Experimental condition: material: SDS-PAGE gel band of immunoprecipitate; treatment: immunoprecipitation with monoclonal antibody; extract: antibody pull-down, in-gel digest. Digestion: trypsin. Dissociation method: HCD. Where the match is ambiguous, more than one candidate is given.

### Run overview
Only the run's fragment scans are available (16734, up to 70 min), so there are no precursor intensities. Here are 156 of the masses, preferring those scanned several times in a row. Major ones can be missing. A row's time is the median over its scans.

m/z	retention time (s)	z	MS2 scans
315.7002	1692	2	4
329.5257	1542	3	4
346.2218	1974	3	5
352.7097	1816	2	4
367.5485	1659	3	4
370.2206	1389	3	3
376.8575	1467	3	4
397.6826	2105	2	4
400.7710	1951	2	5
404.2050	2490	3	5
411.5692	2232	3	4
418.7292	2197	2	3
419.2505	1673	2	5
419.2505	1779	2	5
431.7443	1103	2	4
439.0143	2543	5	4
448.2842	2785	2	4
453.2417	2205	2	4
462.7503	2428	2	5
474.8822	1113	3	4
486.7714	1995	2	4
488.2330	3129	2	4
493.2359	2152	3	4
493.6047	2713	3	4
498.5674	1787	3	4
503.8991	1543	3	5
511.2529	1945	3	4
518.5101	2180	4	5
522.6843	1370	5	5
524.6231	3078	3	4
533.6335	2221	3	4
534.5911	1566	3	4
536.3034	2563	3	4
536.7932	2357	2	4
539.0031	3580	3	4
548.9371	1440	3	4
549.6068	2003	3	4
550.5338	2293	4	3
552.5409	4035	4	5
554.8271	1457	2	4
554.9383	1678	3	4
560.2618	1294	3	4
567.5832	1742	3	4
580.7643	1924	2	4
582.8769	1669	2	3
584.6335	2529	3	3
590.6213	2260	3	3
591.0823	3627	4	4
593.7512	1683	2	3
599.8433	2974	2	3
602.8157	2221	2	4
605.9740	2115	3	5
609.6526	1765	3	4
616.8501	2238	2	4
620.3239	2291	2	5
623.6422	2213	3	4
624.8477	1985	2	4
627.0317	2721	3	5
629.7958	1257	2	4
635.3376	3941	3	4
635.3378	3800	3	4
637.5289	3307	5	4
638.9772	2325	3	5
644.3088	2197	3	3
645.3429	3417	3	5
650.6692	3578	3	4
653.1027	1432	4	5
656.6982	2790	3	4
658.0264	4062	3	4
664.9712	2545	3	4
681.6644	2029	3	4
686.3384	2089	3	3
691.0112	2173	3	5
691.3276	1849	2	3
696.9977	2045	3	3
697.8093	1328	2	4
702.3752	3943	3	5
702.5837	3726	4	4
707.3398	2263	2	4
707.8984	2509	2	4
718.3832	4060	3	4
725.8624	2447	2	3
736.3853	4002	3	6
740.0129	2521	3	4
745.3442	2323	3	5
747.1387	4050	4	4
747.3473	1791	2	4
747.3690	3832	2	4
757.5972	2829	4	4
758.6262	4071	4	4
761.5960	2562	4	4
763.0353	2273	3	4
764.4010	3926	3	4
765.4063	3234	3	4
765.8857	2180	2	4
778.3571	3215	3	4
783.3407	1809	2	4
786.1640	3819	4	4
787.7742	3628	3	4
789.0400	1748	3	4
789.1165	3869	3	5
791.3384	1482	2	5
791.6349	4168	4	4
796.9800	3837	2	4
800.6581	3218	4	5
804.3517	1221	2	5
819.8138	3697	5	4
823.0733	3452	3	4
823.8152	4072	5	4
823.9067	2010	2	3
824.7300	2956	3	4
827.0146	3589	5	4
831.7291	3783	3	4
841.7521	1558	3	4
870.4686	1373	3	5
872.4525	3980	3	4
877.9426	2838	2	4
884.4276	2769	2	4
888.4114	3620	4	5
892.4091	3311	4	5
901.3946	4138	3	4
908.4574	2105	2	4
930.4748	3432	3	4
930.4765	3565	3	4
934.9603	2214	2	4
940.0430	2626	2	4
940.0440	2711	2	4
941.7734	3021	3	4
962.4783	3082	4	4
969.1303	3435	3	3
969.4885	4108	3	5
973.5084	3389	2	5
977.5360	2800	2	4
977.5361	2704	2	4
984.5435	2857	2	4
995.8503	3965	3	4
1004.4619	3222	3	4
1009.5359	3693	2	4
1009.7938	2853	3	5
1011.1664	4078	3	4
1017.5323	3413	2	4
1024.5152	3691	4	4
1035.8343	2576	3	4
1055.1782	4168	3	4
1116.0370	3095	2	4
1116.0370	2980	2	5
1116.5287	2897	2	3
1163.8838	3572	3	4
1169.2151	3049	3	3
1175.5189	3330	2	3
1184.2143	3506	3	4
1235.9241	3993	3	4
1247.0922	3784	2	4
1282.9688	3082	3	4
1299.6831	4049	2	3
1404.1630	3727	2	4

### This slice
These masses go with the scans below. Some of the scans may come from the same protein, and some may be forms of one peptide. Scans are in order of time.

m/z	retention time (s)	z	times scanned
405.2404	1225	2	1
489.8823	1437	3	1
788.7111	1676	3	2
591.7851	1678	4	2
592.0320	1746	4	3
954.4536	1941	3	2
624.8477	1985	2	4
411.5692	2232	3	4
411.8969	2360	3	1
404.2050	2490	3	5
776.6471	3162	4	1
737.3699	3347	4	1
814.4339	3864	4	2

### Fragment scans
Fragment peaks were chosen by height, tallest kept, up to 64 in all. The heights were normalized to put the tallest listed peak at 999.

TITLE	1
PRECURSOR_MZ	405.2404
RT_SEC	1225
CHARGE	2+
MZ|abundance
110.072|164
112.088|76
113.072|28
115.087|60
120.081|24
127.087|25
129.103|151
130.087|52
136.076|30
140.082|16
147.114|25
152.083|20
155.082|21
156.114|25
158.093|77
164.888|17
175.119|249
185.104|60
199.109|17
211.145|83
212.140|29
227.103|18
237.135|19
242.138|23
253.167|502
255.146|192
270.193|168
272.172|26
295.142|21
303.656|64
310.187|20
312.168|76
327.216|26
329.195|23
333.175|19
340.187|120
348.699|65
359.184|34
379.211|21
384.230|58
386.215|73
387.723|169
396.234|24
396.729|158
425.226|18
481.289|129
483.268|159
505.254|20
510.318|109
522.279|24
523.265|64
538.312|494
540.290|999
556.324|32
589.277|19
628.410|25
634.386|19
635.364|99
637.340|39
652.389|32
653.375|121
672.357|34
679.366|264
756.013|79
Peptide call: LRGPGGPR
P(correct): 99%
From: Ras GTPase-activating protein-binding protein 1 (G3BP1, Q13283, Homo sapiens)
Ions assigned:
112.088: imm(R-17)
127.087: GP-28 internal
155.082: GP internal
158.093: y1-17
175.119: y1
242.138: y5^2+
253.167: b2-17
255.146: y2-17
270.193: b2
272.172: y2
310.187: b3-17
312.168: y3-17
327.216: b3
329.195: y3
340.187: y7-17^2+
348.699: y7^2+
386.215: y4
396.234: precursor-18^2+
396.729: precursor-17^2+
481.289: b5
483.268: y5
510.318: a6
523.265: y6-17
538.312: b6
540.290: y6
635.364: b7
679.366: y7-17

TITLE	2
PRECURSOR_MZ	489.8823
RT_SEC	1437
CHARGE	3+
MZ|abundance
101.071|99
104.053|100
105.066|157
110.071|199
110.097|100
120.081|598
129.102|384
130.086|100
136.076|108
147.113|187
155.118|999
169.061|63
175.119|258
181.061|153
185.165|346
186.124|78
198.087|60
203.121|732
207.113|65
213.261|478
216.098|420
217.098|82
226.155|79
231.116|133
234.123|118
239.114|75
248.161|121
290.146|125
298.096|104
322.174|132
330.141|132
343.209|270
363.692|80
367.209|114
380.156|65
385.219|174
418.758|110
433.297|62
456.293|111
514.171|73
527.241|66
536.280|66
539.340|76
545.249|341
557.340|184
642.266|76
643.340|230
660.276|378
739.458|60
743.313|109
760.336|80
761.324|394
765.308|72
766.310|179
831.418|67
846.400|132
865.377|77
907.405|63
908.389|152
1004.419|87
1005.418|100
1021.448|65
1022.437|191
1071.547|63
Peptide call: VMSQNFTN(deam)C(cam)HTK
P(correct): 99%
From: Ras GTPase-activating protein-binding protein 1 (G3BP1, Q13283, Homo sapiens)
Ions assigned:
101.071: imm(Q)
104.053: imm(M)
110.071: imm(H)
120.081: imm(F)
129.102: y1-18
130.086: y1-17
147.113: y1
203.121: a2
231.116: b2
248.161: y2
330.141: SQN internal
367.209: y3-18
385.219: y3
514.171: TN(deam)C(cam)H internal
527.241: y4-18
545.249: y4
642.266: y5-18
660.276: y5
743.313: y6-18
761.324: y6
908.389: y7
1004.419: y8-18
1005.418: y8-17
1022.437: y8

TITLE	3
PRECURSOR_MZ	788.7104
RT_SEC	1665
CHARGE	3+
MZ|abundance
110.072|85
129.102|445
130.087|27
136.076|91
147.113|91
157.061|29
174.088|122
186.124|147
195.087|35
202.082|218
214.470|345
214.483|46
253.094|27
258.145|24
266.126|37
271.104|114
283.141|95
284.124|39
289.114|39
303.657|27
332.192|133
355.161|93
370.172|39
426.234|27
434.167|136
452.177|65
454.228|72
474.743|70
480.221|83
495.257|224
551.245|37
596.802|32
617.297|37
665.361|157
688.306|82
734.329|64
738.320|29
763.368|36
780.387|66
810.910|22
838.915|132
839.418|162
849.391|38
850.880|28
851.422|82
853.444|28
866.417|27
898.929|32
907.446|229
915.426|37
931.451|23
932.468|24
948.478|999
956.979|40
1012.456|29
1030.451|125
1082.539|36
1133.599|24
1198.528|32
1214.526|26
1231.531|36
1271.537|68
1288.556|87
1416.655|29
Peptide call: NSSYVHGGLDSNGKPADAVYGQK
P(correct): 99%
From: Ras GTPase-activating protein-binding protein 1 (G3BP1, Q13283, Homo sapiens)
Ions assigned:
110.072: imm(H)
129.102: y1-18
130.087: y1-17
136.076: imm(Y)
147.113: y1
174.088: a2
186.124: GK internal
195.087: HG internal
202.082: b2
258.145: y2-17
271.104: b3-18
284.124: PAD internal
289.114: b3
332.192: y3
355.161: PADA internal
434.167: b4-18
452.177: b4
454.228: PADAV internal
474.743: y9^2+
495.257: y4
551.245: b5
617.297: PADAVY internal
665.361: y6
688.306: b6
763.368: y7-17
780.387: y7
838.915: y17^2+
839.418: y17^2+ M+1
851.422: y8
898.929: y18-17^2+
907.446: y18^2+
915.426: b9
931.451: y9-17
948.478: y9
956.979: y19^2+
1012.456: b10-18
1030.451: b10
1133.599: y11
1231.531: b12
1271.537: b13-17
1288.556: b13
1416.655: b14

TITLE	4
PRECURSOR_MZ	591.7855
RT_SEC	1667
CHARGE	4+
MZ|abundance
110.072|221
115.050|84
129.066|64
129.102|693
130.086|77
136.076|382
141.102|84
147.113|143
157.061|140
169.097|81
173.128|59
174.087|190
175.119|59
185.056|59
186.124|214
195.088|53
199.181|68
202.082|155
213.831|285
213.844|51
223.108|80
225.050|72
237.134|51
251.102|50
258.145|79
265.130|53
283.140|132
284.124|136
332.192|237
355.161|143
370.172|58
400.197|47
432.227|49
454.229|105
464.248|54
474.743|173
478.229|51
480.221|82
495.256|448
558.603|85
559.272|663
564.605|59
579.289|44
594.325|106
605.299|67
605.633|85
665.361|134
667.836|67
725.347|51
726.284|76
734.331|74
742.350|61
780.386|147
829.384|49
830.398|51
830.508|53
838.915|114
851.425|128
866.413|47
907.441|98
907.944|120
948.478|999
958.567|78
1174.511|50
The same neutral mass as scan 3, at another charge and at about the same time. Shared peaks include that scan's y4, y6, y7, y8, y9, y9^2+, y17^2+ and y18^2+.
Peptide call: NSSYVHGGLDSNGKPADAVYGQK
P(correct): 99%
From: Ras GTPase-activating protein-binding protein 1 (G3BP1, Q13283, Homo sapiens)
Ions assigned:
110.072: imm(H)
115.050: GG internal
129.102: y1-18
130.086: y1-17
136.076: imm(Y)
141.102: PA-28 internal
147.113: y1
169.097: PA internal
174.087: a2
185.056: b2-17
186.124: GK internal
195.088: HG internal
202.082: b2
223.108: SY-28 internal
237.134: VH internal
251.102: SY internal
258.145: y2-17
284.124: PAD internal
332.192: y3
355.161: PADA internal
400.197: YVH internal
454.229: PADAV internal
474.743: y9^2+
478.229: y4-17
495.256: y4
594.325: y5
605.299: y18^3+
605.633: y18^3+ M+1
665.361: y6
667.836: y13^2+
725.347: y14^2+
780.386: y7
830.398: y17-17^2+
838.915: y17^2+
851.425: y8
907.441: y18^2+
907.944: y18^2+ M+1
948.478: y9

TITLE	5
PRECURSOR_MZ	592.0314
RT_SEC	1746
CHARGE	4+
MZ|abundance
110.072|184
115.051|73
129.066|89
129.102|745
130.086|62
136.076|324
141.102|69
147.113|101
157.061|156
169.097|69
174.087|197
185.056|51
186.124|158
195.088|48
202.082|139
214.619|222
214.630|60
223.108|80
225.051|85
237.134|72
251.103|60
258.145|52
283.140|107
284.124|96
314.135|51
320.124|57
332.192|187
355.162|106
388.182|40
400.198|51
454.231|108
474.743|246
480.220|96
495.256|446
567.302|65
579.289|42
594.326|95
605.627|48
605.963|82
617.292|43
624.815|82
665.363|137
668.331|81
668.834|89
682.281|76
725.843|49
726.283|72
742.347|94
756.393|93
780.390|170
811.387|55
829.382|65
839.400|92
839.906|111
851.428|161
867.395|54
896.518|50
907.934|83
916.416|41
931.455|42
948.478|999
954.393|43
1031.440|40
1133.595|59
Against scan 4, this peptide measures about 0.98 Da heavier. The peaks in common include scan 4's y3, y4, y5, y6, y7, y8, y9 and y9^2+. Moved by the same mass, divided by the ion's charge: scan 4's y13^2+ to 668.331, y14^2+ to 725.843, y17^2+ to 839.400, y18^2+ to 907.934, y18^3+ to 605.627.
Peptide call: NSSYVHGGLDSN(deam)GKPADAVYGQK
P(correct): 98%
From: Ras GTPase-activating protein-binding protein 1 (G3BP1, Q13283, Homo sapiens)
Ions assigned:
110.072: imm(H)
115.051: GG internal
129.102: y1-18
130.086: y1-17
136.076: imm(Y)
141.102: PA-28 internal
147.113: y1
169.097: PA internal
174.087: a2
185.056: b2-17
186.124: GK internal
195.088: HG internal
202.082: b2
223.108: SY-28 internal
237.134: VH internal
251.103: SY internal
258.145: y2-17
284.124: PAD internal
332.192: y3
355.162: PADA internal
388.182: SN(deam)GK internal
400.198: YVH internal
454.231: PADAV internal
474.743: y9^2+
495.256: y4
567.302: y11^2+
594.326: y5
605.627: y18^3+
605.963: y18^3+ M+1
617.292: PADAVY internal
624.815: y12^2+
665.363: y6
668.331: y13^2+
668.834: y13^2+ M+1
725.843: y14^2+
780.390: y7
839.400: y17^2+
839.906: y17^2+ M+1
851.428: y8
907.934: y18^2+
931.455: y9-17
948.478: y9
1133.595: y11

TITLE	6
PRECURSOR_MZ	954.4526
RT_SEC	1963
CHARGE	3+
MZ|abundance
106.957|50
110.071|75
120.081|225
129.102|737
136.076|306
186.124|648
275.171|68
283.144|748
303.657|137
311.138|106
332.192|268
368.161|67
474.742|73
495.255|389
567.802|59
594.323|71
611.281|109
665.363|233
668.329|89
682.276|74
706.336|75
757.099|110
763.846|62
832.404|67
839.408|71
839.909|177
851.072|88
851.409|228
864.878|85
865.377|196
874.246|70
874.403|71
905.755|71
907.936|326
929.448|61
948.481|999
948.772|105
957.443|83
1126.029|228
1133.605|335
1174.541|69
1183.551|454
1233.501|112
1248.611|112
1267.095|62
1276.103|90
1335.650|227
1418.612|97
Peptide call: FYGKNSSYVHGGLDSN(deam)GKPADAVYGQK via the M+1 peak
P(correct): 90%
From: Ras GTPase-activating protein-binding protein 1 (G3BP1, Q13283, Homo sapiens)
Ions assigned:
110.071: imm(H)
120.081: imm(F)
129.102: y1-18
136.076: imm(Y)
186.124: GK internal
275.171: y2
283.144: a2
311.138: b2
332.192: y3
368.161: b3
474.742: y9^2+
495.255: y4
594.323: y5
665.363: y6
668.329: y13^2+
839.408: y17^2+
839.909: y17^2+ M+1
907.936: y18^2+
948.481: y9
1126.029: y22^2+
1133.605: y11
1174.541: b23-18^2+
1183.551: b10
1248.611: y12
1267.095: y25-17^2+
1335.650: y13

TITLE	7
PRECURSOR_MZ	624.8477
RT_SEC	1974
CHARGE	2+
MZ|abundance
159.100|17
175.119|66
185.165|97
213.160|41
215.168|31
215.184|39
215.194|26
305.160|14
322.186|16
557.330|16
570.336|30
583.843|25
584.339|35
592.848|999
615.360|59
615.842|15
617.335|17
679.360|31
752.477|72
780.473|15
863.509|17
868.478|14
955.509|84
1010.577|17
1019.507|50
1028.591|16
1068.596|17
Peptide call: VLSNRPIM(ox)FR
P(correct): 99%
From: Ras GTPase-activating protein-binding protein 1 (G3BP1, Q13283, Homo sapiens)
Ions assigned:
175.119: y1
185.165: a2
213.160: b2
305.160: y2-17
322.186: y2
570.336: b5
592.848: precursor-64^2+
615.360: y5-64
615.842: precursor-18^2+
679.360: y5
752.477: a7
780.473: b7
863.509: b8-64
1010.577: b9-64
1019.507: y8-17

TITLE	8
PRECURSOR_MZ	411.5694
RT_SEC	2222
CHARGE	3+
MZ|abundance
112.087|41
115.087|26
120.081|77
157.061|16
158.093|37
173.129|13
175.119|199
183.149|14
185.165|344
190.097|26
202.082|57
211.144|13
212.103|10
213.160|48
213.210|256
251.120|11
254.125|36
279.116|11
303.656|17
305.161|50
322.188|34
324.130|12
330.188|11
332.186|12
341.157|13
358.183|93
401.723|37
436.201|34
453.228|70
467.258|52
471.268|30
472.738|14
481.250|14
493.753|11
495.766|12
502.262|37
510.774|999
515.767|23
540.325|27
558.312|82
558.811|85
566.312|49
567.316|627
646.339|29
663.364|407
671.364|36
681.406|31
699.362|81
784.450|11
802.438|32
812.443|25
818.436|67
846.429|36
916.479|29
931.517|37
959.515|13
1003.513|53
Against scan 7, this peptide measures about 15.99 Da lighter. Recurring here: that scan's b2, y1 and y2. Shifted by that mass: scan 7's y5 to 663.364.
Peptide call: VLSNRPIMFR
P(correct): 99%
From: Ras GTPase-activating protein-binding protein 1 (G3BP1, Q13283, Homo sapiens)
Ions assigned:
112.087: imm(R-17)
120.081: imm(F)
158.093: y1-17
175.119: y1
183.149: PI-28 internal
185.165: a2
202.082: SN internal
211.144: PI internal
213.160: b2
251.120: MF-28 internal
279.116: MF internal
305.161: y2-17
322.188: y2
332.186: y5^2+
358.183: SNR internal
401.723: y6-17^2+
436.201: y3-17
453.228: y3
467.258: y7^2+
471.268: LSNR internal
502.262: y8-17^2+
510.774: y8^2+
558.312: y9-18^2+
558.811: y9-18^2+ M+1
566.312: y4
567.316: y9^2+
646.339: y5-17
663.364: y5
802.438: y6-17
916.479: y7-17
1003.513: y8-17

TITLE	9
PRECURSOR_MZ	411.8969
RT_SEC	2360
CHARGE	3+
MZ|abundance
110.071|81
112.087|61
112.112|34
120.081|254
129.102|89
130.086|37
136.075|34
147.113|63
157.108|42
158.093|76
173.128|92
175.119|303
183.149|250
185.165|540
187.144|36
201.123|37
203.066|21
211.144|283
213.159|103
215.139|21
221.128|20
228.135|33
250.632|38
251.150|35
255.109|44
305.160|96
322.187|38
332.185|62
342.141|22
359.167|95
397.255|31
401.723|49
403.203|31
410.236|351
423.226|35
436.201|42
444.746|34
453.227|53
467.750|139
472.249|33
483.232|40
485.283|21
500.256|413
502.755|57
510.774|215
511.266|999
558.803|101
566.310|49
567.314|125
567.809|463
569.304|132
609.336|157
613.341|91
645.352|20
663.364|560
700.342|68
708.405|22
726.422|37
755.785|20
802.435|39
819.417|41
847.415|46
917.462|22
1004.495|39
Relative to scan 8, the neutral mass is about 0.98 Da heavier. Recurring here: scan 8's b2, y1, y2, y3, y4, y5 and y5^2+. Shifted by that mass, divided by the ion's charge: that scan's y7^2+ to 467.750, y8^2+ to 511.266, y9^2+ to 567.809.
Peptide call: VLSN(deam)RPIMFR
P(correct): 99%
From: Ras GTPase-activating protein-binding protein 1 (G3BP1, Q13283, Homo sapiens)
Ions assigned:
112.087: imm(R-17)
120.081: imm(F)
157.108: y1-18
158.093: y1-17
173.128: LS-28 internal
175.119: y1
183.149: PI-28 internal
185.165: a2
201.123: LS internal
203.066: SN(deam) internal
211.144: PI internal
213.159: b2
305.160: y2-17
322.187: y2
332.185: y5^2+
359.167: SN(deam)R internal
401.723: y6-17^2+
410.236: y6^2+
436.201: y3-17
453.227: y3
467.750: y7^2+
472.249: LSN(deam)R internal
502.755: y8-17^2+
511.266: y8^2+
558.803: y9-18^2+
566.310: y4
567.809: y9^2+
663.364: y5
802.435: y6-17
917.462: y7-17
1004.495: y8-17

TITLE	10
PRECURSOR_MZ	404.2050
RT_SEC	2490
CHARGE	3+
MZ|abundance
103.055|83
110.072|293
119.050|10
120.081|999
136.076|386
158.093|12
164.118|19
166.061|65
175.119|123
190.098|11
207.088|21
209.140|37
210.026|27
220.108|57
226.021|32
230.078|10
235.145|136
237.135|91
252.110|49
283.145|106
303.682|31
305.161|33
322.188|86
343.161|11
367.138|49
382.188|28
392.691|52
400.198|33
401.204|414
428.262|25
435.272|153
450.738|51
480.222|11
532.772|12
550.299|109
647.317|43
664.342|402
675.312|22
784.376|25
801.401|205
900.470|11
Peptide call: FYVHNDIFR
P(correct): 99%
From: Ras GTPase-activating protein-binding protein 1 (G3BP1, Q13283, Homo sapiens)
Ions assigned:
110.072: imm(H)
120.081: imm(F)
136.076: imm(Y)
158.093: y1-17
175.119: y1
209.140: VH-28 internal
230.078: ND internal
237.135: VH internal
252.110: HN internal
283.145: a2
305.161: y2-17
322.188: y2
343.161: NDI internal
367.138: HND internal
392.691: y6-17^2+
400.198: YVH internal
401.204: y6^2+
435.272: y3
450.738: y7^2+
480.222: HNDI internal
550.299: y4
647.317: y5-17
664.342: y5
784.376: y6-17
801.401: y6
900.470: y7

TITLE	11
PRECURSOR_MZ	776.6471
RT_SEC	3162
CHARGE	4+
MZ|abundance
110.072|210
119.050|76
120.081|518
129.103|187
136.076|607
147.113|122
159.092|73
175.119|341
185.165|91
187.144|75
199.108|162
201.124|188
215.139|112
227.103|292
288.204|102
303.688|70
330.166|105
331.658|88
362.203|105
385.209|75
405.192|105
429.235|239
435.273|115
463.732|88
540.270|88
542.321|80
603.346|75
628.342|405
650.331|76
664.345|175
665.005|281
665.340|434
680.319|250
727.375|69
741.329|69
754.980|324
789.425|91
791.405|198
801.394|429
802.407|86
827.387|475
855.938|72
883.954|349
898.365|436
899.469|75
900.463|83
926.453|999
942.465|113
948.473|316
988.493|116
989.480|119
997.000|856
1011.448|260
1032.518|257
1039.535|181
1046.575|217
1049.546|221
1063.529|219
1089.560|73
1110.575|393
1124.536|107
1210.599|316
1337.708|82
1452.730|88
Peptide call: RFM(ox)QTFVLAPEGSVANKFYVHNDIFR via the M+1 peak
P(correct): 95%
From: Ras GTPase-activating protein-binding protein 1 (G3BP1, Q13283, Homo sapiens)
Ions assigned:
110.072: imm(H)
120.081: imm(F)
136.076: imm(Y)
175.119: y1
199.108: PE-28 internal
227.103: PE internal
331.658: b5-18^2+
405.192: b6-18^2+
435.273: y3
463.732: b7^2+
664.345: y5
665.005: y17^3+
665.340: y17^3+ M+1
680.319: b5
801.394: y6
827.387: b6
883.954: y15^2+
900.463: y7
926.453: b7
948.473: y16^2+
988.493: y17-17^2+
997.000: y17^2+
1032.518: y18^2+
1039.535: b8
1046.575: b9-64
1063.529: y8
1110.575: b9
1210.599: y9
1452.730: y11

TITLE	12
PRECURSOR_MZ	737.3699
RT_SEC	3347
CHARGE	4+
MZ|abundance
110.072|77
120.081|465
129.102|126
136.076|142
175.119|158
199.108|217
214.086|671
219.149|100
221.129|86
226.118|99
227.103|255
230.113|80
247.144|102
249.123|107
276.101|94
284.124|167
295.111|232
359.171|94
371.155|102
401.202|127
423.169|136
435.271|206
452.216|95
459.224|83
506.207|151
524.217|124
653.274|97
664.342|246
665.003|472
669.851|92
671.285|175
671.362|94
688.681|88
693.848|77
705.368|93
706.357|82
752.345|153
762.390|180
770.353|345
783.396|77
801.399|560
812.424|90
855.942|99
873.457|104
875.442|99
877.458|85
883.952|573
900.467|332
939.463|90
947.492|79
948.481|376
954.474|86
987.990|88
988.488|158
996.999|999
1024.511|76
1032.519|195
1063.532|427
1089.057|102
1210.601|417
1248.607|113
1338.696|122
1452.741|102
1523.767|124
Against scan 10, this peptide measures about 1735.86 Da heavier. Recurring here: that scan's y1, y3, y5, y6, y6^2+ and y7.
Peptide call: FM(ox)QTFVLAPEGSVANKFYVHNDIFR
P(correct): 99%
From: Ras GTPase-activating protein-binding protein 1 (G3BP1, Q13283, Homo sapiens)
Ions assigned:
110.072: imm(H)
120.081: imm(F)
136.076: imm(Y)
175.119: y1
199.108: PE-28 internal
219.149: FV-28 internal
221.129: TF-28 internal
227.103: PE internal
230.113: QT internal
247.144: FV internal
249.123: TF internal
276.101: M(ox)Q internal
284.124: PEG internal
295.111: b2
359.171: b3-64
371.155: PEGS internal
401.202: y6^2+
423.169: b3
435.271: y3
506.207: b4-18
524.217: b4
653.274: b5-18
664.342: y5
665.003: y17^3+
669.851: y10^2+
671.285: b5
688.681: y18^3+
706.357: b6-64
752.345: b6-18
762.390: y12^2+
770.353: b6
783.396: y6-18
801.399: y6
875.442: y15-17^2+
883.952: y15^2+
900.467: y7
939.463: y16-18^2+
948.481: y16^2+
954.474: b8
987.990: y17-18^2+
988.488: y17-17^2+
996.999: y17^2+
1032.519: y18^2+
1063.532: y8
1089.057: y19^2+
1210.601: y9
1338.696: y10
1452.741: y11
1523.767: y12

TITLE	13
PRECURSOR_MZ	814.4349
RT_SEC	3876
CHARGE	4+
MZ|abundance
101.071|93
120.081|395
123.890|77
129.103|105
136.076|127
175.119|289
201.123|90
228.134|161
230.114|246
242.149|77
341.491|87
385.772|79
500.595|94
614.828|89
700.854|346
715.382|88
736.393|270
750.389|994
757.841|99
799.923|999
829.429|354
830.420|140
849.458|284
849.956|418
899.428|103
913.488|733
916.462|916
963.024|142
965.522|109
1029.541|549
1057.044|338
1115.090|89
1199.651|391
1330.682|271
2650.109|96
Peptide call: IRHVDAHATLNDGVVVQVMGLLSNNNQALR
P(correct): 90%
From: Ras GTPase-activating protein-binding protein 1 (G3BP1, Q13283, Homo sapiens)
Ions assigned:
101.071: imm(Q)
175.119: y1
201.123: LS internal
228.134: LN internal
500.595: b14^3+
614.828: b11^2+
700.854: b13^2+
715.382: y6
750.389: b14^2+
799.923: b15^2+
849.458: b16^2+
849.956: b16^2+ M+1
899.428: y8-17
913.488: b17^2+
916.462: y8
963.024: b18^2+
1029.541: y9
1057.044: b20^2+
1199.651: y11
1330.682: y12

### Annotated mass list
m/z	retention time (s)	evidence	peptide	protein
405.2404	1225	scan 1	LRGPGGPR	G3BP1
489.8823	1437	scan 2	VMSQNFTN(deam)C(cam)HTK	G3BP1
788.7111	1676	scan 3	NSSYVHGGLDSNGKPADAVYGQK	G3BP1
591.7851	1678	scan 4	NSSYVHGGLDSNGKPADAVYGQK	G3BP1
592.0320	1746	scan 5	NSSYVHGGLDSN(deam)GKPADAVYGQK	G3BP1
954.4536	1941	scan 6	FYGKNSSYVHGGLDSN(deam)GKPADAVYGQK via the M+1 peak	G3BP1
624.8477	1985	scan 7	VLSNRPIM(ox)FR	G3BP1
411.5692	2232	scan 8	VLSNRPIMFR	G3BP1
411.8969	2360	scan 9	VLSN(deam)RPIMFR	G3BP1
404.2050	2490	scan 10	FYVHNDIFR	G3BP1
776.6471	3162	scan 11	RFM(ox)QTFVLAPEGSVANKFYVHNDIFR via the M+1 peak	G3BP1
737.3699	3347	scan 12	FM(ox)QTFVLAPEGSVANKFYVHNDIFR	G3BP1
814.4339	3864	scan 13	IRHVDAHATLNDGVVVQVMGLLSNNNQALR	G3BP1

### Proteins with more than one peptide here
- Scans 1, 2, 3, 4, 5, 6, 7, 8, 9, 10, 11, 12 and 13: 9 peptides of Ras GTPase-activating protein-binding protein 1 (G3BP1, Q13283, Homo sapiens). These scans cover residues 33-59, 65-132, 394-403 and 428-435 of its 466 residues.